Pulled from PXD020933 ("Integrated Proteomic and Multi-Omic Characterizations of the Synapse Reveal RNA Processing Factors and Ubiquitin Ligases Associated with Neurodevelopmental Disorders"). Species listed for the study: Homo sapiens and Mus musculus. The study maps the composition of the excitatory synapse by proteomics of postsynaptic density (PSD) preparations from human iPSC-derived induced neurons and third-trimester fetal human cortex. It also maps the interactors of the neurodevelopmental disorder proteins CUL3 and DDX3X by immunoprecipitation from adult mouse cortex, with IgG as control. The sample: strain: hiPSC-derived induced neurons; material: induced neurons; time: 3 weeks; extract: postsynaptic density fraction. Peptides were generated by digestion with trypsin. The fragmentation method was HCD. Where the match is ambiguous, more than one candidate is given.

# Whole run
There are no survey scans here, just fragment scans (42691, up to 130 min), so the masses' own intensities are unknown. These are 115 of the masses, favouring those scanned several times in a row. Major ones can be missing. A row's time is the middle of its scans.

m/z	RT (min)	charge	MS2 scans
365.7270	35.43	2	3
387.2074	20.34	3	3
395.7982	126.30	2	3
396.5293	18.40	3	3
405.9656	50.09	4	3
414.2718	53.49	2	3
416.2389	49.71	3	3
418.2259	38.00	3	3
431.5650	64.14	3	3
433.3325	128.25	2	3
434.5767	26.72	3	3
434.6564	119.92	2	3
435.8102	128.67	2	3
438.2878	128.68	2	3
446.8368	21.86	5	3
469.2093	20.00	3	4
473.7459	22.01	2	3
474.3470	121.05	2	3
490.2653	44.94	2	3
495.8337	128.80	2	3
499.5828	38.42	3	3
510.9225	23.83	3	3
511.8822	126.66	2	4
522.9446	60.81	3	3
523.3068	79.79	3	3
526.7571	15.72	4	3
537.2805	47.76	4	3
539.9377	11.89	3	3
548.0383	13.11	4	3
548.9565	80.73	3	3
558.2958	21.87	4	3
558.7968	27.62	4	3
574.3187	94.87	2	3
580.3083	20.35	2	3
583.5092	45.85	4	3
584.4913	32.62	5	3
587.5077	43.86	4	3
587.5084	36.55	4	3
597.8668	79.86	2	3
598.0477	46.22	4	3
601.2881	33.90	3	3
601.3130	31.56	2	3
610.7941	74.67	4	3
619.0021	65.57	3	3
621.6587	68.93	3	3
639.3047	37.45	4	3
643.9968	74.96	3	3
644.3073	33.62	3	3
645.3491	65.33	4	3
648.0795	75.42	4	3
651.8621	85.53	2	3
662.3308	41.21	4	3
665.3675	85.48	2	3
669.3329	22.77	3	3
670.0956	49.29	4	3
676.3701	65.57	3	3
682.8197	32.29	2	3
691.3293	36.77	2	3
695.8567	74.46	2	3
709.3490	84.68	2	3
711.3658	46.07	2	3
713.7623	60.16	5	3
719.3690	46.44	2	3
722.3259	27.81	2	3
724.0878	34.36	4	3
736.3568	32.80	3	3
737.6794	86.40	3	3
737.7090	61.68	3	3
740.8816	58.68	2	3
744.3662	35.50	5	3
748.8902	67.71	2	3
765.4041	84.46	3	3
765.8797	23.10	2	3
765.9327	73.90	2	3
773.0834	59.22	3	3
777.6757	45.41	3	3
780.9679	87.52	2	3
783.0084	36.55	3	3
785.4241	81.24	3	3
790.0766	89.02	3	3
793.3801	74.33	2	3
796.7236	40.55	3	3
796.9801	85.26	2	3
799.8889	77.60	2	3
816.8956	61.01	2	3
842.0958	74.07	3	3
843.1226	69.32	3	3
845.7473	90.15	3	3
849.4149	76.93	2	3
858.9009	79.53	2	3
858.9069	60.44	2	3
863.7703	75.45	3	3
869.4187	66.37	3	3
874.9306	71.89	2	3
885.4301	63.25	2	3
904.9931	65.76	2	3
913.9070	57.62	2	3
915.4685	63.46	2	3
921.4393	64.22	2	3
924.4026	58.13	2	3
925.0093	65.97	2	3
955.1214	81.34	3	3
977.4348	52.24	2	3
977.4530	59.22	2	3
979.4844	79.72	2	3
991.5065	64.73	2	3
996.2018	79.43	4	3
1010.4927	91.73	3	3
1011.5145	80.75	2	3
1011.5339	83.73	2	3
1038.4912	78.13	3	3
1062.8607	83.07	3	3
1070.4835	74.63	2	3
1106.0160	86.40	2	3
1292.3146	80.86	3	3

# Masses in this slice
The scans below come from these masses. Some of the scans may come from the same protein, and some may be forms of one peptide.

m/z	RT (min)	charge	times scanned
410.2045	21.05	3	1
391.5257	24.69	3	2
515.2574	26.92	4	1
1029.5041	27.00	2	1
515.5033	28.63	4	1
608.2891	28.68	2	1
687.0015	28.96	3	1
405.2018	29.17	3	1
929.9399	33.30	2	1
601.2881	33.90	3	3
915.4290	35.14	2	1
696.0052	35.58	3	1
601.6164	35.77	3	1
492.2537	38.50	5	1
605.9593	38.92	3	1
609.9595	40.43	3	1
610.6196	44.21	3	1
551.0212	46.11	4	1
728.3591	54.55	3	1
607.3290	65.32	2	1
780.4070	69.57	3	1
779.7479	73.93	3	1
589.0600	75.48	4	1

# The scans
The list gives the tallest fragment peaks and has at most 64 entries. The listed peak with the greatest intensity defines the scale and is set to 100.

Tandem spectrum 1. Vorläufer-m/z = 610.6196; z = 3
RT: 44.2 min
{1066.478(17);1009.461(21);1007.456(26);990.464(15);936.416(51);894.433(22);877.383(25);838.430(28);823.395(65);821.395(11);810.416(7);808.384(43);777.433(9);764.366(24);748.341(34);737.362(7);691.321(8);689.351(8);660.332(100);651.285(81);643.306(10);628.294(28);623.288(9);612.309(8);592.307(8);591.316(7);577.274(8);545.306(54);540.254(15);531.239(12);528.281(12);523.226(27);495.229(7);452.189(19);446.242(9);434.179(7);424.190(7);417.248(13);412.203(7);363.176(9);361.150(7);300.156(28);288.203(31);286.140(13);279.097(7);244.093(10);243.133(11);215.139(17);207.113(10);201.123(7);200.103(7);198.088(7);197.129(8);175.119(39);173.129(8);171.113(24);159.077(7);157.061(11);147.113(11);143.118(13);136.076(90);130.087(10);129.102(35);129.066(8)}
Fragment assignments: 175.119 = y1 +R, 288.203 = y2 +I, 417.248 = y3 +E, 545.306 = y4 +Q, 660.332 = y5 +D, 823.395 = y6 +Y, 412.203 = y6²⁺, 894.433 = y7 +A, 1009.461 = y8 +D, 1066.478 = y9 +G, 157.061 = b1 +(fo)-Q, 452.189 = b4 +ASH, 523.226 = b5 +A, 651.285 = b6 +Q, 764.366 = b7 +L, 821.395 = b8 +G, 936.416 = b9 +D, 1007.456 = b10 +A, 528.281 = y4-NH3, 643.306 = y5-NH3, 434.179 = b4-H2O, 495.229 = b10-H2O²⁺, 129.066 = a1, 200.103 = a2, 623.288 = a6, 143.118 = internal-LG-CO, 159.077 = internal-AS, 171.113 = internal-LG, 215.139 = internal-EI-CO, 243.133 = internal-EI, 244.093 = internal-DQ, 279.097 = internal-YD, 286.140 = internal-LGD, 136.076 = Imm-Y
Candidates:
1) (fo)-QASHAQLGDAYDQEIR	likely
2) QAS(fo)HAQLGDAYDQEIR	unlikely
Protein: Neurofilament medium polypeptide (NEFM, P07197)

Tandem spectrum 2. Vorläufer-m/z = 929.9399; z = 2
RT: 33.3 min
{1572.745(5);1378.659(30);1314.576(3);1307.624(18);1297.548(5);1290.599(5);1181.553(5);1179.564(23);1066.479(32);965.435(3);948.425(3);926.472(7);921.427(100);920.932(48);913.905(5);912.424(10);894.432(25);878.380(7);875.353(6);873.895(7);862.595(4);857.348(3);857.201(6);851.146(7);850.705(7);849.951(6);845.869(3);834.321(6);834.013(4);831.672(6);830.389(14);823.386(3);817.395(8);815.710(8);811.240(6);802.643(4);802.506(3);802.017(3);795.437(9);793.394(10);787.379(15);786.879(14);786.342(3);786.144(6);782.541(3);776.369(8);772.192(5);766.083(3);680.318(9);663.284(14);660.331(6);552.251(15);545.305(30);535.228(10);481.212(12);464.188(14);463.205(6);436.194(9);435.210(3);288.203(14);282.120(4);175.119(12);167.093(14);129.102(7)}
Fragment assignments: 175.119 = y1 +R, 288.203 = y2 +I, 545.305 = y4 +QE, 660.331 = y5 +D, 823.386 = y6 +Y, 894.432 = y7 +A, 1066.479 = y9 +GD, 1179.564 = y10 +L, 1307.624 = y11 +Q, 1378.659 = y12 +A, 1572.745 = y13 +H(cam), 786.879 = y13²⁺, 830.389 = y14²⁺ +S, 481.212 = b4, 552.251 = b5 +A, 680.318 = b6 +Q, 793.394 = b7 +L, 965.435 = b9 +GD, 1314.576 = b12 +AYD, 786.342 = b14²⁺ +QE, 1290.599 = y11-NH3, 463.205 = b4-H2O, 464.188 = b4-NH3, 535.228 = b5-NH3, 663.284 = b6-NH3, 776.369 = b7-NH3, 948.425 = b9-NH3, 1297.548 = b12-NH3, 920.932 = parent-H2O²⁺, 921.427 = parent-NH3²⁺, 282.120 = internal-SH(cam), 787.379 = y13²⁺ isotope
Candidates:
1) QASH(cam)AQLGDAYDQEIR	probable
Protein: Neurofilament medium polypeptide (NEFM, P07197)

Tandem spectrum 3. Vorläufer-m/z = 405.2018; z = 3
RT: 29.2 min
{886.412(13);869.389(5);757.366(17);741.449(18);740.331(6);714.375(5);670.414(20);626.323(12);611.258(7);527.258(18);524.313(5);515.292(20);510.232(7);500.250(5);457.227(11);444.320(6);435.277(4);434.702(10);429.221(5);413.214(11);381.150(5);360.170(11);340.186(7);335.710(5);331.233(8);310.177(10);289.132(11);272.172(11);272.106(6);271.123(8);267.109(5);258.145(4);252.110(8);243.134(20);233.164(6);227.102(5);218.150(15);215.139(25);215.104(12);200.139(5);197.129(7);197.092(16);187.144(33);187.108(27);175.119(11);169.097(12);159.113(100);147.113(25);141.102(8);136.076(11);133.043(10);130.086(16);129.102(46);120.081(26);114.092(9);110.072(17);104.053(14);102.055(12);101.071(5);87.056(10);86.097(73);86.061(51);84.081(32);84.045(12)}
Fragment assignments: 147.113 = y1 +K, 413.214 = y3 +HE, 527.258 = y4 +N, 626.323 = y5 +V, 757.366 = y6 +M, 886.412 = y7 +E, 500.250 = y8²⁺ +L, 215.104 = b2 +(ac)-AT, 457.227 = b4 +LE, 129.102 = y1-H2O, 130.086 = y1-NH3, 258.145 = y2-H2O, 510.232 = y4-NH3, 869.389 = y7-NH3, 434.702 = y7-H2O²⁺, 197.092 = b2-H2O, 310.177 = b3-H2O, 86.061 = a1, 187.108 = a2, 381.150 = internal-NHE, 84.045 = Imm-E-H2O, 84.081 = Imm-K-NH3, 86.097 = Imm-L/I, 87.056 = Imm-N, 102.055 = Imm-E, 104.053 = Imm-M, 110.072 = Imm-H
Candidates:
1) (ac)-ATLEMVNHEK	probable
Protein: Neurofilament medium polypeptide (NEFM, P07197)

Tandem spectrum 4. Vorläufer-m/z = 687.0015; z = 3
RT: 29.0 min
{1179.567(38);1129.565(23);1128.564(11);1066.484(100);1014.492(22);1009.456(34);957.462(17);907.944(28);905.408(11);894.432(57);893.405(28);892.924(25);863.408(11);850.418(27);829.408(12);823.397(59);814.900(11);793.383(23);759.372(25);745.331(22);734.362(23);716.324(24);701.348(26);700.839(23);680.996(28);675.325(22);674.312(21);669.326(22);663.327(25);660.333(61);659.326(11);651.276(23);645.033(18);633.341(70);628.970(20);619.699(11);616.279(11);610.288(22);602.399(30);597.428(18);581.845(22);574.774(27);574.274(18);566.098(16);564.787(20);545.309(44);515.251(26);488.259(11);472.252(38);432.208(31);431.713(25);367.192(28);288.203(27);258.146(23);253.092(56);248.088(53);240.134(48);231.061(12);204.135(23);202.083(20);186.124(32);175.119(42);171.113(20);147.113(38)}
Compared with scan 2, this peptide measures about 200.12 Da heavier. Shared peaks include scan 2's y1, y2, y4, y5, y6, y7, y9 and y10.
Fragment assignments: 175.119 = y1 +R, 288.203 = y2 +I, 545.309 = y4 +QE, 660.333 = y5 +D, 823.397 = y6 +Y, 894.432 = y7 +A, 1009.456 = y8 +D, 1066.484 = y9 +G, 1179.567 = y10 +L, 258.146 = b2 +Q(deam)K, 892.924 = y16-NH3²⁺, 240.134 = b2-H2O, 663.327 = b6-H2O, 734.362 = b7-H2O, 863.408 = b8-NH3, 431.713 = b8-H2O²⁺, 432.208 = b8-NH3²⁺, 488.259 = b9-H2O²⁺, 574.274 = b11-H2O²⁺, 574.774 = b11-NH3²⁺, 610.288 = b12-NH3²⁺, 680.996 = parent-H2O³⁺, 171.113 = internal-LG
Candidates:
1) Q(deam)KQASHAQLGDAYDQEIR	possible
2) QKQASHAQ(deam)LGDAYDQEIR	unlikely
3) QKQ(deam)ASHAQLGDAYDQEIR	unlikely
Protein: Neurofilament medium polypeptide (NEFM, P07197)

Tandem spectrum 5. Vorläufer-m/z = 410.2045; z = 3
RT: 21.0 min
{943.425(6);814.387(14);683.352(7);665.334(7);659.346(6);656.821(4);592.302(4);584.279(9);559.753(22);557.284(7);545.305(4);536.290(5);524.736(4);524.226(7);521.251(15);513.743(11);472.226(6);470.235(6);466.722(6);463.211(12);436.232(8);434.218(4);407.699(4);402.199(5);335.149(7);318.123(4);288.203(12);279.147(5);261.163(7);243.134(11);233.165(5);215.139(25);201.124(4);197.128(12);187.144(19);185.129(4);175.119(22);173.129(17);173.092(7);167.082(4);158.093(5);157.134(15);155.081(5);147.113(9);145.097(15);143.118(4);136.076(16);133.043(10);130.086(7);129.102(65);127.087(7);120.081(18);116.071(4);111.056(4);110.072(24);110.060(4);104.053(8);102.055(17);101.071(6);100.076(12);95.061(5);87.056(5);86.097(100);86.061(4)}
Fragment assignments: 147.113 = y1 +K, 470.235 = y3 +H(cam)E, 584.279 = y4 +N, 683.352 = y5 +V, 814.387 = y6 +M, 407.699 = y6²⁺, 943.425 = y7 +E, 472.226 = y7²⁺, 173.092 = b2 +AT, 129.102 = y1-H2O, 130.086 = y1-NH3, 665.334 = y5-H2O, 463.211 = y7-H2O²⁺, 155.081 = b2-H2O, 145.097 = a2, 86.097 = Imm-L/I, 87.056 = Imm-N, 102.055 = Imm-E, 104.053 = Imm-M, 110.072 = Imm-H
Candidates:
1) ATLEMVNH(cam)EK	likely
Protein: Neurofilament medium polypeptide (NEFM, P07197), if the peptide is right

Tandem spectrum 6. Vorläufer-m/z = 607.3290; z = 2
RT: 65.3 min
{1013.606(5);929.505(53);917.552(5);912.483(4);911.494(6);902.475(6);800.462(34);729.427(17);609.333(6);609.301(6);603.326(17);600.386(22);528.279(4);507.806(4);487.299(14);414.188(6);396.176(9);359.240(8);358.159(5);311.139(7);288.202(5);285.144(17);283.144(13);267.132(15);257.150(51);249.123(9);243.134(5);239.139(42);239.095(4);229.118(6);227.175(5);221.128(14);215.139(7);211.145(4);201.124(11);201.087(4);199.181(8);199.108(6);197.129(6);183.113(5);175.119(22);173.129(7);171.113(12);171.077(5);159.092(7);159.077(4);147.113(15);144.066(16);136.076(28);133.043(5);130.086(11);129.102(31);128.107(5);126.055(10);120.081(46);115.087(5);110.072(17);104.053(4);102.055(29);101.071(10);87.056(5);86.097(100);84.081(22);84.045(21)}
Fragment assignments: 175.119 = y1 +R, 288.202 = y2 +L, 359.240 = y3 +A, 487.299 = y4 +Q, 600.386 = y5 +I, 729.427 = y6 +E, 800.462 = y7 +A, 929.505 = y8 +E, 285.144 = b2 +(ac)-EI, 414.188 = b3 +E, 911.494 = y8-H2O, 912.483 = y8-NH3, 267.132 = b2-H2O, 396.176 = b3-H2O, 144.066 = a1, 257.150 = a2, 201.087 = internal-EA, 215.139 = internal-IE-CO, 243.134 = internal-IE, 84.045 = Imm-E-H2O, 86.097 = Imm-L/I, 101.071 = Imm-Q, 102.055 = Imm-E
Candidates:
1) (ac)-EIEAEIQALR	possible
Protein: Neurofilament medium polypeptide (NEFM, P07197), if the peptide is right

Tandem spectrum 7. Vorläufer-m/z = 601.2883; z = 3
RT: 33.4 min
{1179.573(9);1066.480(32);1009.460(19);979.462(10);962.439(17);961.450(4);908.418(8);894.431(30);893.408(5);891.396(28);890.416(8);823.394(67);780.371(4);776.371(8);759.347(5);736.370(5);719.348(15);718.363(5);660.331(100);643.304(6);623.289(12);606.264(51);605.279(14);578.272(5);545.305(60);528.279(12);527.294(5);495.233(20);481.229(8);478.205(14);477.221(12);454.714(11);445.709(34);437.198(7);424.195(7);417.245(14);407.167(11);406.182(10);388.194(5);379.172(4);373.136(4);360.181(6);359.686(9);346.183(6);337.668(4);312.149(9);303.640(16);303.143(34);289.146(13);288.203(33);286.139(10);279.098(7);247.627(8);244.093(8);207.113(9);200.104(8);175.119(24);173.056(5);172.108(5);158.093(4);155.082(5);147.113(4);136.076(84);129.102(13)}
Compared with scan 2, the neutral mass is about 57.02 Da lighter. Shared peaks include scan 2's y1, y2, y4, y5, y6, y7, y9 and y10. Shifted by that mass: scan 2's b4 to 424.195, b5 to 495.233, b6 to 623.289, b7 to 736.370, b9 to 908.418.
Fragment assignments: 175.119 = y1 +R, 288.203 = y2 +I, 417.245 = y3 +E, 545.305 = y4 +Q, 660.331 = y5 +D, 823.394 = y6 +Y, 894.431 = y7 +A, 1009.460 = y8 +D, 1066.480 = y9 +G, 1179.573 = y10 +L, 200.104 = b2 +QA, 424.195 = b4 +SH, 495.233 = b5 +A, 623.289 = b6 +Q, 312.149 = b6²⁺, 736.370 = b7 +L, 908.418 = b9 +GD, 454.714 = b9²⁺, 979.462 = b10 +A, 158.093 = y1-NH3, 527.294 = y4-H2O, 528.279 = y4-NH3, 643.304 = y5-NH3, 406.182 = b4-H2O, 407.167 = b4-NH3, 477.221 = b5-H2O, 478.205 = b5-NH3, 605.279 = b6-H2O, 606.264 = b6-NH3, 303.143 = b6-H2O²⁺, 718.363 = b7-H2O, 719.348 = b7-NH3, 359.686 = b7-H2O²⁺, 360.181 = b7-NH3²⁺, 776.371 = b8-NH3, 388.194 = b8-H2O²⁺, 890.416 = b9-H2O, 891.396 = b9-NH3, 445.709 = b9-H2O²⁺, 961.450 = b10-H2O, 962.439 = b10-NH3, 481.229 = b10-H2O²⁺, 172.108 = a2, 173.056 = internal-GD, 244.093 = internal-DQ, 279.098 = internal-YD, 286.139 = internal-LGD, 373.136 = internal-DQE, 136.076 = Imm-Y
Candidates:
1) QASHAQLGDAYDQEIR	confident
Protein: Neurofilament medium polypeptide (NEFM, P07197)

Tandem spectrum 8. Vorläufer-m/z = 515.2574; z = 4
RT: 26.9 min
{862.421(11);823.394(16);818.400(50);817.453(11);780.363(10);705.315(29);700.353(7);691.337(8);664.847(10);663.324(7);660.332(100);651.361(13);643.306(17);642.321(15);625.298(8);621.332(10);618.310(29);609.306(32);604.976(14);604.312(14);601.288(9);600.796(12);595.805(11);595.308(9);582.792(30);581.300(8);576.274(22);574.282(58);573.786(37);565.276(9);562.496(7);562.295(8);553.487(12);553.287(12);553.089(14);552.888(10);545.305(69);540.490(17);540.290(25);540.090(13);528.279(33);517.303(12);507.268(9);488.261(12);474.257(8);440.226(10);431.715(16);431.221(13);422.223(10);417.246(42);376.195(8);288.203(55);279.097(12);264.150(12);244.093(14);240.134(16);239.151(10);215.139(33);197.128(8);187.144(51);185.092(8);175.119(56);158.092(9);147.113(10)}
Against scan 2, the neutral mass is about 199.14 Da heavier. Shared peaks include that scan's y1, y2, y4, y5 and y6.
Fragment assignments: 175.119 = y1 +R, 288.203 = y2 +I, 417.246 = y3 +E, 545.305 = y4 +Q, 660.332 = y5 +D, 823.394 = y6 +Y, 601.288 = y16³⁺, 376.195 = b7²⁺, 440.226 = b8²⁺ +Q, 582.792 = b11²⁺ +LGD, 618.310 = b12²⁺ +A, 158.092 = y1-NH3, 528.279 = y4-NH3, 264.150 = y4-H2O²⁺, 642.321 = y5-H2O, 643.306 = y5-NH3, 239.151 = b2-H2O, 240.134 = b2-NH3, 663.324 = b6-NH3, 862.421 = b8-NH3, 431.221 = b8-H2O²⁺, 431.715 = b8-NH3²⁺, 573.786 = b11-H2O²⁺, 574.282 = b11-NH3²⁺, 609.306 = b12-H2O²⁺, 244.093 = internal-DQ, 279.097 = internal-YD
Candidates:
1) QKQASHAQLGDAYDQEIR	confident
Protein: Neurofilament medium polypeptide (NEFM, P07197)

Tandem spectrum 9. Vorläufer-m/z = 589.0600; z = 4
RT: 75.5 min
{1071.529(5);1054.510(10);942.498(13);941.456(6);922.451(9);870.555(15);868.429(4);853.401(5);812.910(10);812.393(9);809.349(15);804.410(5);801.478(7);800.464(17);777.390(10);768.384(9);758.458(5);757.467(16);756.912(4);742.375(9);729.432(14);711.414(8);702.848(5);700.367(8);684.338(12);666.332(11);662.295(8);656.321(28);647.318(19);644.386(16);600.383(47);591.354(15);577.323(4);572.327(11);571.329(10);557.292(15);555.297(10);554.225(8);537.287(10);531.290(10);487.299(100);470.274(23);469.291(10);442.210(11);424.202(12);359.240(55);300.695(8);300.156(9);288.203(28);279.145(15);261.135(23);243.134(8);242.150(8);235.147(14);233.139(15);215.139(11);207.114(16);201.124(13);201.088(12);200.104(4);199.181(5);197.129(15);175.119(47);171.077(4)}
Fragment assignments: 175.119 = y1 +R, 288.203 = y2 +L, 359.240 = y3 +A, 487.299 = y4 +Q, 600.383 = y5 +I, 300.695 = y5²⁺, 729.432 = y6 +E, 800.464 = y7 +A, 557.292 = y14³⁺, 279.145 = b2 +(ac)-VH, 442.210 = b3 +Y, 555.297 = b4 +L, 684.338 = b5 +E, 812.393 = b6 +Q, 1054.510 = b8 +QN, 656.321 = b10²⁺ +KE, 777.390 = b12²⁺ +IE, 812.910 = b13²⁺ +A, 469.291 = y4-H2O, 470.274 = y4-NH3, 711.414 = y6-H2O, 577.323 = y10-H2O²⁺, 261.135 = b2-H2O, 424.202 = b3-H2O, 537.287 = b4-H2O, 666.332 = b5-H2O, 922.451 = b7-H2O, 647.318 = b10-H2O²⁺, 768.384 = b12-H2O²⁺, 868.429 = b14-H2O²⁺, 200.104 = internal-QA, 201.088 = internal-EA, 215.139 = internal-LE-CO, 242.150 = internal-IQ, 243.134 = internal-LE
Candidates:
1) (ac)-VHYLEQQNKEIEAEIQALR	probable
Protein: Neurofilament medium polypeptide (NEFM, P07197)

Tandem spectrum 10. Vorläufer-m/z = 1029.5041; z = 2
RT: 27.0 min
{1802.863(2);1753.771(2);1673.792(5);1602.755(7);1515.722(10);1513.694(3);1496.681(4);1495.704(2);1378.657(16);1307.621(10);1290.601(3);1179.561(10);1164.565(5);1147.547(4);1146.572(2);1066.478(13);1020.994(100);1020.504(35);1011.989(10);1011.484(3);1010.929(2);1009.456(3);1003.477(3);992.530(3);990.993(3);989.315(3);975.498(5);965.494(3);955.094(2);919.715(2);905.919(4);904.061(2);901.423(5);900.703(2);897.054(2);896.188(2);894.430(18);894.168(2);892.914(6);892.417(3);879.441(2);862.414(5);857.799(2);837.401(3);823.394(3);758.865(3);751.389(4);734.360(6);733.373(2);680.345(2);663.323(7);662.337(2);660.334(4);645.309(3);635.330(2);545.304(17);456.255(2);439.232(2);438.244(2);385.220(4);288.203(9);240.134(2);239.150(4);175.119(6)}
The same neutral mass as scan 8, in a different charge state and at about the same time. Shared peaks include scan 8's y1, y2, y4, y5 and y6.
Fragment assignments: 175.119 = y1 +R, 288.203 = y2 +I, 545.304 = y4 +QE, 660.334 = y5 +D, 823.394 = y6 +Y, 894.430 = y7 +A, 1009.456 = y8 +D, 1066.478 = y9 +G, 1179.561 = y10 +L, 1307.621 = y11 +Q, 1378.657 = y12 +A, 1515.722 = y13 +H, 1602.755 = y14 +S, 1673.792 = y15 +A, 837.401 = y15²⁺, 901.423 = y16²⁺ +Q, 385.220 = b3 +QKQ, 456.255 = b4 +A, 680.345 = b6 +SH, 751.389 = b7 +A, 879.441 = b8 +Q, 992.530 = b9 +L, 1164.565 = b11 +GD, 1513.694 = b14 +AYD, 1290.601 = y11-NH3, 645.309 = y11-H2O²⁺, 892.417 = y16-H2O²⁺, 892.914 = y16-NH3²⁺, 239.150 = b2-H2O, 240.134 = b2-NH3, 438.244 = b4-H2O, 439.232 = b4-NH3, 662.337 = b6-H2O, 663.323 = b6-NH3, 733.373 = b7-H2O, 734.360 = b7-NH3, 862.414 = b8-NH3, 975.498 = b9-NH3, 1146.572 = b11-H2O, 1147.547 = b11-NH3, 1495.704 = b14-H2O, 1496.681 = b14-NH3, 1753.771 = b16-NH3, 1020.504 = parent-H2O²⁺, 1020.994 = parent-NH3²⁺
Candidates:
1) QKQASHAQLGDAYDQEIR	confident
Protein: Neurofilament medium polypeptide (NEFM, P07197)

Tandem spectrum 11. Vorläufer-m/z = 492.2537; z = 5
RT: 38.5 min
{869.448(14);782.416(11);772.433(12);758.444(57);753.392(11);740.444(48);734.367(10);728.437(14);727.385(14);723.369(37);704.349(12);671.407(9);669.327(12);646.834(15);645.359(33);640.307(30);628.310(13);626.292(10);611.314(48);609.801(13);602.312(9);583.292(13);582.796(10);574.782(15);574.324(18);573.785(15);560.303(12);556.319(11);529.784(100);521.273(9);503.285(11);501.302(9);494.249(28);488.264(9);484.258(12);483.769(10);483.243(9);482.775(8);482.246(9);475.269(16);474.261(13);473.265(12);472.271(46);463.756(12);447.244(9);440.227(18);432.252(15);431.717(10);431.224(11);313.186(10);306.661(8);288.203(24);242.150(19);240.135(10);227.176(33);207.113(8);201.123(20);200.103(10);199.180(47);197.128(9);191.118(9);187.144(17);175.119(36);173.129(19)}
Fragment assignments: 175.119 = y1 +R, 288.203 = y2 +L, 472.271 = y7²⁺, 529.784 = y8²⁺ +D, 611.314 = y9²⁺ +Y, 646.834 = y10²⁺ +A, 704.349 = y11²⁺ +D, 440.227 = b8²⁺, 582.796 = b11²⁺ +LGD, 556.319 = y4-NH3, 463.756 = y7-NH3²⁺, 521.273 = y8-NH3²⁺, 602.312 = y9-H2O²⁺, 240.135 = b2-NH3, 734.367 = b7-NH3, 431.224 = b8-H2O²⁺, 431.717 = b8-NH3²⁺, 573.785 = b11-H2O²⁺, 609.801 = b12-NH3²⁺, 313.186 = internal-AQL, 583.292 = b11²⁺ isotope
Candidates:
1) QKQASHAQLGDAYDQEIRELR at M+1	probable
Protein: Neurofilament medium polypeptide (NEFM, P07197)

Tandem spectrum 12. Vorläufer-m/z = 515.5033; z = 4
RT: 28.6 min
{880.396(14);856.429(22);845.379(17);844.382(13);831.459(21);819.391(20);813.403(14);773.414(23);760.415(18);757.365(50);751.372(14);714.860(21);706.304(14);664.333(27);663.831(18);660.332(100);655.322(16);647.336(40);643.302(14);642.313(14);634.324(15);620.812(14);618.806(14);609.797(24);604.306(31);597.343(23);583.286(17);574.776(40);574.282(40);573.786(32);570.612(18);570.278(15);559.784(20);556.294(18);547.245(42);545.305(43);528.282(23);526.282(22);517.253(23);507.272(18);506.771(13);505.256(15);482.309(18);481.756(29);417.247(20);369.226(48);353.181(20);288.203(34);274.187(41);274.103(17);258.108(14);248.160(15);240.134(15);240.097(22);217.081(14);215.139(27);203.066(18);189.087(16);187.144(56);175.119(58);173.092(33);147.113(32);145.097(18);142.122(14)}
Fragment assignments: 175.119 = y1 +R, 288.203 = y2 +I, 417.247 = y3 +E, 545.305 = y4 +Q, 660.332 = y5 +D, 583.286 = b11²⁺, 618.806 = b12²⁺ +A, 528.282 = y4-NH3, 643.302 = y5-NH3, 240.134 = b2-NH3, 517.253 = b10-NH3²⁺, 574.282 = b11-H2O²⁺, 574.776 = b11-NH3²⁺, 609.797 = b12-H2O²⁺
Candidates:
1) QKQASHAQ(deam)LGDAYDQEIR	unlikely
2) QKQ(deam)ASHAQLGDAYDQEIR	unlikely
3) Q(deam)KQASHAQLGDAYDQEIR	unlikely
Protein: Neurofilament medium polypeptide (NEFM, P07197)

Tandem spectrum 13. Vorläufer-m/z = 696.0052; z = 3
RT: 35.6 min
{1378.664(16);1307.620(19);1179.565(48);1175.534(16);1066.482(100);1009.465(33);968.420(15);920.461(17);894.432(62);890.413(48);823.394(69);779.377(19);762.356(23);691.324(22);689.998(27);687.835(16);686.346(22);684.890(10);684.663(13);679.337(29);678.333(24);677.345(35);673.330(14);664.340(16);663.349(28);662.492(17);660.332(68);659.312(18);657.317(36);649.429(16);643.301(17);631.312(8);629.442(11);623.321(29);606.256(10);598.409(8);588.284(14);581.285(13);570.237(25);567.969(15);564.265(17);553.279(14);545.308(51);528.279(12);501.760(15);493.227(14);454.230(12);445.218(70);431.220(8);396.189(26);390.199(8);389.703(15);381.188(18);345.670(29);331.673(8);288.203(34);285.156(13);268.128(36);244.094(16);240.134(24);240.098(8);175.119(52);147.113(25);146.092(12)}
Fragment assignments: 175.119 = y1 +R, 288.203 = y2 +I, 545.308 = y4 +QE, 660.332 = y5 +D, 823.394 = y6 +Y, 894.432 = y7 +A, 1009.465 = y8 +D, 1066.482 = y9 +G, 1179.565 = y10 +L, 1307.620 = y11 +Q, 1378.664 = y12 +A, 285.156 = b2 +(fo)-QK, 779.377 = b7, 528.279 = y4-NH3, 643.301 = y5-NH3, 581.285 = y10-H2O²⁺, 268.128 = b2-NH3, 396.189 = b3-NH3, 553.279 = b5-H2O, 345.670 = b6-H2O²⁺, 762.356 = b7-NH3, 381.188 = b7-H2O²⁺, 890.413 = b8-NH3, 445.218 = b8-H2O²⁺, 501.760 = b9-H2O²⁺, 689.998 = parent-H2O³⁺, 244.094 = internal-DQ
Candidates:
1) (fo)-QKQASHAQLGDAYDQEIR	possible
2) QK(fo)QASHAQLGDAYDQEIR	possible
Protein: Neurofilament medium polypeptide (NEFM, P07197)

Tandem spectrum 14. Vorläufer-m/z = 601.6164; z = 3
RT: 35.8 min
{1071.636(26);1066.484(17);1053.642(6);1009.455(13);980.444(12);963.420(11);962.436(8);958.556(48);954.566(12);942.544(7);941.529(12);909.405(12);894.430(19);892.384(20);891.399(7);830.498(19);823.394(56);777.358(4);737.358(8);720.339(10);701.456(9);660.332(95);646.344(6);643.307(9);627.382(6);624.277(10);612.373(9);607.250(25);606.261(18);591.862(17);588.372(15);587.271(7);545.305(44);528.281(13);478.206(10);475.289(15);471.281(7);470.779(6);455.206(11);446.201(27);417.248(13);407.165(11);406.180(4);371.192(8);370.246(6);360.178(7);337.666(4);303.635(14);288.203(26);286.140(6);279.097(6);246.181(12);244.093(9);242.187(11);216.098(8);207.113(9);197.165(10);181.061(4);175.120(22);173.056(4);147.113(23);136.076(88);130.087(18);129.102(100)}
Against scan 7, this peptide measures about 0.98 Da heavier. The peaks in common include that scan's y2, y3, y4, y5, y6, y7, y8 and y9. Shifted by that mass, divided by the ion's charge: scan 7's b6 to 624.277, b7 to 737.358, b9 to 909.405, b9²⁺ to 455.206, b10 to 980.444.
Fragment assignments: 175.120 = y1 +R, 288.203 = y2 +I, 417.248 = y3 +E, 545.305 = y4 +Q, 660.332 = y5 +D, 823.394 = y6 +Y, 894.430 = y7 +A, 1009.455 = y8 +D, 1066.484 = y9 +G, 624.277 = b6, 737.358 = b7 +L, 909.405 = b9 +GD, 455.206 = b9²⁺, 980.444 = b10 +A, 528.281 = y4-NH3, 643.307 = y5-NH3, 406.180 = b4-H2O, 407.165 = b4-NH3, 478.206 = b5-NH3, 606.261 = b6-H2O, 607.250 = b6-NH3, 303.635 = b6-H2O²⁺, 720.339 = b7-NH3, 360.178 = b7-H2O²⁺, 777.358 = b8-NH3, 891.399 = b9-H2O, 892.384 = b9-NH3, 446.201 = b9-H2O²⁺, 962.436 = b10-H2O, 963.420 = b10-NH3, 173.056 = internal-GD, 216.098 = internal-DQ-CO, 244.093 = internal-DQ, 279.097 = internal-YD, 286.140 = internal-LGD, 371.192 = internal-QEI, 136.076 = Imm-Y
Candidates:
1) QASHAQ(deam)LGDAYDQEIR	probable
Protein: Neurofilament medium polypeptide (NEFM, P07197)

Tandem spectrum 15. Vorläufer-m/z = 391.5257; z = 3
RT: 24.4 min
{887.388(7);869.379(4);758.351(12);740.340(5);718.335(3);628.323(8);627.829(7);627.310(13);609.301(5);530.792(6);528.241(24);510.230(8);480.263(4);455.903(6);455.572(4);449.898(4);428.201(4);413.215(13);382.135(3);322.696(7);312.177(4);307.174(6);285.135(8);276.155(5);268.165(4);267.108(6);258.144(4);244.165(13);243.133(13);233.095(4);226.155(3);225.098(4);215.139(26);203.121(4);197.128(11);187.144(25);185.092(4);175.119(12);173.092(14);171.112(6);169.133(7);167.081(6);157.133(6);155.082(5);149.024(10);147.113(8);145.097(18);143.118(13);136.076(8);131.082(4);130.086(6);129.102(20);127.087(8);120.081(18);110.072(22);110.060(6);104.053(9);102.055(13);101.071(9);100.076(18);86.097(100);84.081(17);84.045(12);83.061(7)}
Fragment assignments: 147.113 = y1 +K, 276.155 = y2 +E, 413.215 = y3 +H, 528.241 = y4 +N(deam), 627.310 = y5 +V, 758.351 = y6 +M, 887.388 = y7 +E, 173.092 = b2 +AT, 129.102 = y1-H2O, 130.086 = y1-NH3, 258.144 = y2-H2O, 510.230 = y4-H2O, 609.301 = y5-H2O, 740.340 = y6-H2O, 869.379 = y7-H2O, 155.082 = b2-H2O, 268.165 = b3-H2O, 145.097 = a2, 187.144 = internal-TL-CO, 197.128 = internal-TL-H2O, 215.139 = internal-TL, 243.133 = internal-LE, 267.108 = internal-HE, 382.135 = internal-N(deam)HE, 84.045 = Imm-E-H2O, 84.081 = Imm-K-NH3, 86.097 = Imm-L/I, 102.055 = Imm-E, 104.053 = Imm-M, 110.072 = Imm-H
Candidates:
1) ATLEMVN(deam)HEK	confident
Protein: Neurofilament medium polypeptide (NEFM, P07197)

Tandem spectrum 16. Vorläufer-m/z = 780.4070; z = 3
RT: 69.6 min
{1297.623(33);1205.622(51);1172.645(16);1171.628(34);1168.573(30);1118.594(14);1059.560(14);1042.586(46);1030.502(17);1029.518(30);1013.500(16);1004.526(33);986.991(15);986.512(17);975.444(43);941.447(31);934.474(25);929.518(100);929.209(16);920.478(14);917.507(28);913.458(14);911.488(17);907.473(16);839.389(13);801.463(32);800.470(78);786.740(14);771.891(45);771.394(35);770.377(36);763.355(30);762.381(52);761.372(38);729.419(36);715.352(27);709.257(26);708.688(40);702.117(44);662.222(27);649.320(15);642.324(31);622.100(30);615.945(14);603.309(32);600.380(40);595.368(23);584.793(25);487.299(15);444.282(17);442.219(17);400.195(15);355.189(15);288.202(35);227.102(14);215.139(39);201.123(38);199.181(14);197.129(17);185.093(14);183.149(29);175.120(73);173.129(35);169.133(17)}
Against scan 9, this peptide measures about 14.01 Da lighter. The peaks in common include scan 9's y1, y2, y4, y5, y6 and y7. Moved by the same mass, divided by the ion's charge: scan 9's b10²⁺ to 649.320.
Fragment assignments: 175.120 = y1 +R, 288.202 = y2 +L, 487.299 = y4 +QA, 600.380 = y5 +I, 729.419 = y6 +E, 800.470 = y7 +A, 929.518 = y8 +E, 1042.586 = y9 +I, 1171.628 = y10 +E, 400.195 = b3 +VHY, 642.324 = b5 +LE, 770.377 = b6 +Q, 1168.573 = b9 +QNK(fo), 584.793 = b9²⁺, 1297.623 = b10 +E, 649.320 = b10²⁺, 911.488 = y8-H2O, 761.372 = b12-H2O²⁺
Candidates:
1) VHYLEQQNK(fo)EIEAEIQALR	likely
Protein: Neurofilament medium polypeptide (NEFM, P07197), if the peptide is right

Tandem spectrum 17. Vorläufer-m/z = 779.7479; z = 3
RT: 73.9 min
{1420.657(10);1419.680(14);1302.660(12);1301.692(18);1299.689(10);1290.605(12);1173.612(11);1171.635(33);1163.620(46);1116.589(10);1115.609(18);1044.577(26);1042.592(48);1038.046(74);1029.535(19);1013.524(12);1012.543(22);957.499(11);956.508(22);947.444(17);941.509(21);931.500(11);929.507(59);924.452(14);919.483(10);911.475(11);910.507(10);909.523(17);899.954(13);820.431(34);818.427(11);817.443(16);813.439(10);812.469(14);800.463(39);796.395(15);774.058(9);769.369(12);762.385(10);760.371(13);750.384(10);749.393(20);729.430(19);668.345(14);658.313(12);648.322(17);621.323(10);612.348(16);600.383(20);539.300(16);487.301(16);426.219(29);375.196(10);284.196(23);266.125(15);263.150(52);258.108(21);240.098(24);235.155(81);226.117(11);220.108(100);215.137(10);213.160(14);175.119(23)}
Against scan 9, the neutral mass is about 15.99 Da lighter. The peaks in common include that scan's y1, y4, y5, y6 and y7. Moved by the same mass: scan 9's b2 to 263.150, b3 to 426.219, b4 to 539.300, b5 to 668.345, b6 to 796.395.
Fragment assignments: 175.119 = y1 +R, 487.301 = y4 +QAL, 600.383 = y5 +I, 729.430 = y6 +E, 800.463 = y7 +A, 929.507 = y8 +E, 1042.592 = y9 +I, 1171.635 = y10 +E, 899.954 = y15²⁺, 956.508 = y16²⁺ +L, 1038.046 = y17²⁺ +Y, 263.150 = b2 +(+26)-VH, 426.219 = b3 +Y, 539.300 = b4 +L, 668.345 = b5 +E, 796.395 = b6 +Q, 924.452 = b7 +Q, 648.322 = b10²⁺ +NKE, 1029.535 = y17-NH3²⁺, 760.371 = b12-H2O²⁺, 235.155 = a2, 774.058 = parent-NH3³⁺, 240.098 = internal-EQ-H2O, 258.108 = internal-EQ
Candidates:
1) (+26)-VHYLEQQNKEIEAEIQALR	probable
Protein: Neurofilament medium polypeptide (NEFM, P07197)

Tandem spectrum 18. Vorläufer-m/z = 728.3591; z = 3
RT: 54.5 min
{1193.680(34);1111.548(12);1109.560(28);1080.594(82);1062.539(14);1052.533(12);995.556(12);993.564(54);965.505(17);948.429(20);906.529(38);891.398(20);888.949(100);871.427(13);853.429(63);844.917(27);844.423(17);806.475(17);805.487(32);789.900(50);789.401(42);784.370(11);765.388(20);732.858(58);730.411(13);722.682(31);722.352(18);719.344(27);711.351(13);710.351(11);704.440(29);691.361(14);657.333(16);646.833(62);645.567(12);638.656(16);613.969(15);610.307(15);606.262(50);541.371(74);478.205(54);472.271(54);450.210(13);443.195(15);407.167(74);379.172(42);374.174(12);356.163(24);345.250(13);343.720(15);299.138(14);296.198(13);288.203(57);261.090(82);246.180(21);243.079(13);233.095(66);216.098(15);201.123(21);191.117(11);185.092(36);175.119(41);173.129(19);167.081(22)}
Relative to scan 2, the neutral mass is about 324.19 Da heavier. Recurring here: that scan's y1 and y2. Shifted by that mass, divided by the ion's charge: scan 2's b14²⁺ to 948.429 (b17²⁺ here).
Fragment assignments: 175.119 = y1 +R, 288.203 = y2 +L, 343.720 = y5²⁺ +IRE, 472.271 = y7²⁺ +QE, 646.833 = y10²⁺ +AYD, 732.858 = y12²⁺ +GD, 789.401 = y13²⁺ +L, 853.429 = y14²⁺ +Q, 888.949 = y15²⁺ +A, 638.656 = y16³⁺ +H, 407.167 = b4, 478.205 = b5 +A, 606.262 = b6 +Q, 719.344 = b7 +L, 891.398 = b9 +GD, 948.429 = b17²⁺, 844.423 = y14-H2O²⁺, 844.917 = y14-NH3²⁺, 379.172 = a4, 450.210 = a5, 722.352 = parent-H2O³⁺, 722.682 = parent-NH3³⁺, 789.900 = y13²⁺ isotope
Candidates:
1) (pyro)-QASHAQLGDAYDQEIRELR	confident
Protein: Neurofilament medium polypeptide (NEFM, P07197)

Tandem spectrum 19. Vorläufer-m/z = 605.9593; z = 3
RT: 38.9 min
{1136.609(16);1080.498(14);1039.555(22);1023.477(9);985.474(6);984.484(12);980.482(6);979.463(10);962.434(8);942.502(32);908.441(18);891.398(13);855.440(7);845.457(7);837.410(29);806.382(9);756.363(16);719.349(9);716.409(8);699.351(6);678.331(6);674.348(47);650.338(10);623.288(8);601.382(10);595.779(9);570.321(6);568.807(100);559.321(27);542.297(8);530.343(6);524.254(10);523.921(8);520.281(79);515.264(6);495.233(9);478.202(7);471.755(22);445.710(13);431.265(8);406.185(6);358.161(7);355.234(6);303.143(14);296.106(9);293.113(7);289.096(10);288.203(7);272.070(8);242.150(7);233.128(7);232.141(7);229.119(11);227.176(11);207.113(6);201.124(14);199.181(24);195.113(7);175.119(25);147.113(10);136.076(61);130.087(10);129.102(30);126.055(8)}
Against scan 7, this peptide measures about 14.01 Da heavier. Shared peaks include scan 7's b5, b6, b10, y1 and y2. Moved by the same mass: that scan's y3 to 431.265, y4 to 559.321, y5 to 674.348, y6 to 837.410, y7 to 908.441.
Fragment assignments: 175.119 = y1 +R, 288.203 = y2 +I, 431.265 = y3 +E(me), 559.321 = y4 +Q, 674.348 = y5 +D, 837.410 = y6 +Y, 908.441 = y7 +A, 1023.477 = y8 +D, 1080.498 = y9 +G, 495.233 = b5, 623.288 = b6 +Q, 979.463 = b10, 542.297 = y4-NH3, 756.363 = y13-H2O²⁺, 406.185 = b4-H2O, 478.202 = b5-NH3, 303.143 = b6-H2O²⁺, 719.349 = b7-NH3, 891.398 = b9-NH3, 445.710 = b9-H2O²⁺, 962.434 = b10-NH3, 136.076 = Imm-Y
Candidates:
1) QASHAQLGDAYDQE(me)IR	probable
Protein: Neurofilament medium polypeptide (NEFM, P07197)

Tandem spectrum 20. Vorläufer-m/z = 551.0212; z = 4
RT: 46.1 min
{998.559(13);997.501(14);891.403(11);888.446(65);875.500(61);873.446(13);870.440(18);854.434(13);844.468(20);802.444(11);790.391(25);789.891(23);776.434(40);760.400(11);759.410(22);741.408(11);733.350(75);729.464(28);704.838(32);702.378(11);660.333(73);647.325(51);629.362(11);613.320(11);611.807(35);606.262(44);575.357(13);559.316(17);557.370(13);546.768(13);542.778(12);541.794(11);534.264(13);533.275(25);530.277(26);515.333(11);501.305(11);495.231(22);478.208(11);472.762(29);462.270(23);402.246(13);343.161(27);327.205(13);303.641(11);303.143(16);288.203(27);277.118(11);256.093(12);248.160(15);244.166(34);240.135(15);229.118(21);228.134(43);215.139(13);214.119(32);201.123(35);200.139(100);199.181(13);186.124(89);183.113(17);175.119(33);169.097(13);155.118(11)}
Relative to scan 7, the neutral mass is about 399.21 Da heavier. Shared peaks include scan 7's b5, y1 and y2.
Fragment assignments: 175.119 = y1 +R, 288.203 = y2 +L, 472.762 = y7²⁺, 530.277 = y8²⁺ +D, 611.807 = y9²⁺ +Y, 647.325 = y10²⁺ +A, 704.838 = y11²⁺ +D, 733.350 = y12²⁺ +G, 789.891 = y13²⁺ +L, 495.231 = b5, 478.208 = b5-NH3, 606.262 = b6-NH3, 303.143 = b6-H2O²⁺, 891.403 = b9-NH3, 546.768 = parent-NH3⁴⁺, 790.391 = y13²⁺ isotope
Candidates:
1) QASHAQLGDAYDQ(deam)EIRELR	probable
Protein: Neurofilament medium polypeptide (NEFM, P07197)

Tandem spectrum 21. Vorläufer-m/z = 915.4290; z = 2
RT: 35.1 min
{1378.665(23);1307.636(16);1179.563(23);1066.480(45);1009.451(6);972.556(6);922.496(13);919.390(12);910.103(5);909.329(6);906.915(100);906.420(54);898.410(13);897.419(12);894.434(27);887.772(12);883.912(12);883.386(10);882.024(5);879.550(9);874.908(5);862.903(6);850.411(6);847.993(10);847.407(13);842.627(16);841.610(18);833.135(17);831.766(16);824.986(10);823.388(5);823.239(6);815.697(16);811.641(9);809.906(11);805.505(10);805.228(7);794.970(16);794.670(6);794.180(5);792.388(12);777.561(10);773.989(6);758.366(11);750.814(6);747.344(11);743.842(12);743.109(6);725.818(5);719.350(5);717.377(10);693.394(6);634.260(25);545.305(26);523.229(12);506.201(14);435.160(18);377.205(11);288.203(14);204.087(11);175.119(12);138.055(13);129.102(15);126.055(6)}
Relative to scan 7, this peptide measures about 28.00 Da heavier. Recurring here: scan 7's y1, y2, y4, y6, y7, y8, y9 and y10. Moved by the same mass: that scan's b5 to 523.229.
Fragment assignments: 175.119 = y1 +R, 288.203 = y2 +I, 545.305 = y4 +QE, 823.388 = y6 +YD, 894.434 = y7 +A, 1009.451 = y8 +D, 1066.480 = y9 +G, 1179.563 = y10 +L, 1307.636 = y11 +Q, 1378.665 = y12 +A, 758.366 = y13²⁺ +H, 523.229 = b5, 435.160 = b4-NH3, 506.201 = b5-NH3, 634.260 = b6-NH3, 747.344 = b7-NH3, 919.390 = b9-NH3, 906.420 = parent-H2O²⁺, 906.915 = parent-NH3²⁺
Candidates:
1) QAS(fo)HAQLGDAYDQEIR	likely
2) (fo)-QASHAQLGDAYDQEIR	unlikely
Protein: Neurofilament medium polypeptide (NEFM, P07197)

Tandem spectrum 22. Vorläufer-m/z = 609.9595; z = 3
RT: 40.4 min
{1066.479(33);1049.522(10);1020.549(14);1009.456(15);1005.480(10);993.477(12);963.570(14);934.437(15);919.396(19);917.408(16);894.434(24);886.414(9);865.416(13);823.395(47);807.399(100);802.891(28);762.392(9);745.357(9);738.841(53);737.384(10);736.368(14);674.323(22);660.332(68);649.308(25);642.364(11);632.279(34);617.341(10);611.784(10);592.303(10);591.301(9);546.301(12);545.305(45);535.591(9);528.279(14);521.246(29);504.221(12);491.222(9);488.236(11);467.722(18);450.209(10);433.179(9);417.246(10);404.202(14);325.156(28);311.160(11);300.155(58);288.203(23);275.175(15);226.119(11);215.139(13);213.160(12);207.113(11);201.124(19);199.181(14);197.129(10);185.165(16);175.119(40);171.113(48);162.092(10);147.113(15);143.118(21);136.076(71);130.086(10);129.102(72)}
Relative to scan 7, the neutral mass is about 26.01 Da heavier. Shared peaks include scan 7's y2, y3, y4, y5, y6, y7, y8 and y9. Moved by the same mass, divided by the ion's charge: that scan's b2 to 226.119, b4 to 450.209, b5 to 521.246, b6 to 649.308, b6²⁺ to 325.156.
Fragment assignments: 175.119 = y1 +R, 288.203 = y2 +I, 417.246 = y3 +E, 545.305 = y4 +Q, 660.332 = y5 +D, 823.395 = y6 +Y, 894.434 = y7 +A, 1009.456 = y8 +D, 1066.479 = y9 +G, 226.119 = b2 +(+26)-QA, 450.209 = b4 +SH, 521.246 = b5 +A, 649.308 = b6 +Q, 325.156 = b6²⁺, 762.392 = b7 +L, 934.437 = b9 +GD, 467.722 = b9²⁺, 1005.480 = b10 +A, 528.279 = y4-NH3, 433.179 = b4-NH3, 504.221 = b5-NH3, 632.279 = b6-NH3, 745.357 = b7-NH3, 917.408 = b9-NH3, 143.118 = internal-LG-CO, 171.113 = internal-LG, 136.076 = Imm-Y
Candidates:
1) (+26)-QASHAQLGDAYDQEIR	likely
Protein: Neurofilament medium polypeptide (NEFM, P07197), if the peptide is right

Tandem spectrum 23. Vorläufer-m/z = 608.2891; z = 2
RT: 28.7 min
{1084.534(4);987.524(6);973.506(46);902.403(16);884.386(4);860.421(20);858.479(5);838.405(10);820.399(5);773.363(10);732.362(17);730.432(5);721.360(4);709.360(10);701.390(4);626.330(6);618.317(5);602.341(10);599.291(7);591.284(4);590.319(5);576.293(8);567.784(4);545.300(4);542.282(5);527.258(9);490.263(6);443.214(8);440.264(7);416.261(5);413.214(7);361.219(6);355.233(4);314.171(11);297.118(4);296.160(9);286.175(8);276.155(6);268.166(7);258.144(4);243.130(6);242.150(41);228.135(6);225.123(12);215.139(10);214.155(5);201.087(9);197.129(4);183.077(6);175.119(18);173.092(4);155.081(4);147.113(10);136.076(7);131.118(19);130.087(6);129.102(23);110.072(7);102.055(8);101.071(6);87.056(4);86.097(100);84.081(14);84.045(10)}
Against scan 3, the neutral mass is about 1.98 Da heavier. Shared peaks include scan 3's y1, y3, y4 and y5.
Fragment assignments: 147.113 = y1 +K, 276.155 = y2 +E, 413.214 = y3 +H, 527.258 = y4 +N, 626.330 = y5 +V, 773.363 = y6 +M(ox), 902.403 = y7 +E, 201.087 = b2 +(fo)-AT, 314.171 = b3 +L, 443.214 = b4 +E, 129.102 = y1-H2O, 130.087 = y1-NH3, 258.144 = y2-H2O, 709.360 = y6-CH4SO, 838.405 = y7-CH4SO, 884.386 = y7-H2O, 183.077 = b2-H2O, 296.160 = b3-H2O, 173.092 = a2, 286.175 = a3, 84.045 = Imm-E-H2O, 84.081 = Imm-K-NH3, 86.097 = Imm-L/I, 87.056 = Imm-N, 102.055 = Imm-E, 110.072 = Imm-H
Candidates:
1) (fo)-ATLEM(ox)VNHEK	likely
2) AT(fo)LEM(ox)VNHEK	unlikely
Protein: Neurofilament medium polypeptide (NEFM, P07197)

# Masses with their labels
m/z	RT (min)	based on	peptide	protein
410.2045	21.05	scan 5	ATLEMVNH(cam)EK (uncertain)	NEFM, if the peptide is right
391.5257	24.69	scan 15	ATLEMVN(deam)HEK	NEFM
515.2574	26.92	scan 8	QKQASHAQLGDAYDQEIR	NEFM
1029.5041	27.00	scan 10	QKQASHAQLGDAYDQEIR	NEFM
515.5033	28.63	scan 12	QKQASHAQ(deam)LGDAYDQEIR (site uncertain)	NEFM
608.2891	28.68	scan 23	(fo)-ATLEM(ox)VNHEK (site uncertain)	NEFM
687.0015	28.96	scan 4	Q(deam)KQASHAQLGDAYDQEIR (site uncertain)	NEFM
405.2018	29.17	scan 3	(ac)-ATLEMVNHEK	NEFM
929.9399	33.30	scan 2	QASH(cam)AQLGDAYDQEIR	NEFM
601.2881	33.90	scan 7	QASHAQLGDAYDQEIR	NEFM
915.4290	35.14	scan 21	QAS(fo)HAQLGDAYDQEIR (site uncertain)	NEFM
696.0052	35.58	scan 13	(fo)-QKQASHAQLGDAYDQEIR (site uncertain)	NEFM
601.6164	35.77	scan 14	QASHAQ(deam)LGDAYDQEIR	NEFM
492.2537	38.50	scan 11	QKQASHAQLGDAYDQEIRELR at M+1	NEFM
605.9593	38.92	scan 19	QASHAQLGDAYDQE(me)IR	NEFM
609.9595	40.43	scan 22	(+26)-QASHAQLGDAYDQEIR (uncertain)	NEFM, if the peptide is right
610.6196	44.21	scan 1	(fo)-QASHAQLGDAYDQEIR (site uncertain)	NEFM
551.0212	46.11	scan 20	QASHAQLGDAYDQ(deam)EIRELR	NEFM
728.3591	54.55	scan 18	(pyro)-QASHAQLGDAYDQEIRELR	NEFM
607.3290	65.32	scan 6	(ac)-EIEAEIQALR (uncertain)	NEFM, if the peptide is right
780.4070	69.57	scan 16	VHYLEQQNK(fo)EIEAEIQALR (uncertain)	NEFM, if the peptide is right
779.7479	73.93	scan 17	(+26)-VHYLEQQNKEIEAEIQALR	NEFM
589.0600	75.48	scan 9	(ac)-VHYLEQQNKEIEAEIQALR	NEFM

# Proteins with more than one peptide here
- Scans 1, 2, 3, 4, 7, 8, 9, 10, 11, 12, 13, 14, 15, 17, 18, 19, 20, 21 and 23: 6 peptides of Neurofilament medium polypeptide (NEFM, P07197). These scans cover residues 119-168 of its 916 residues. Scans 5, 6, 16 and 22 may belong here too.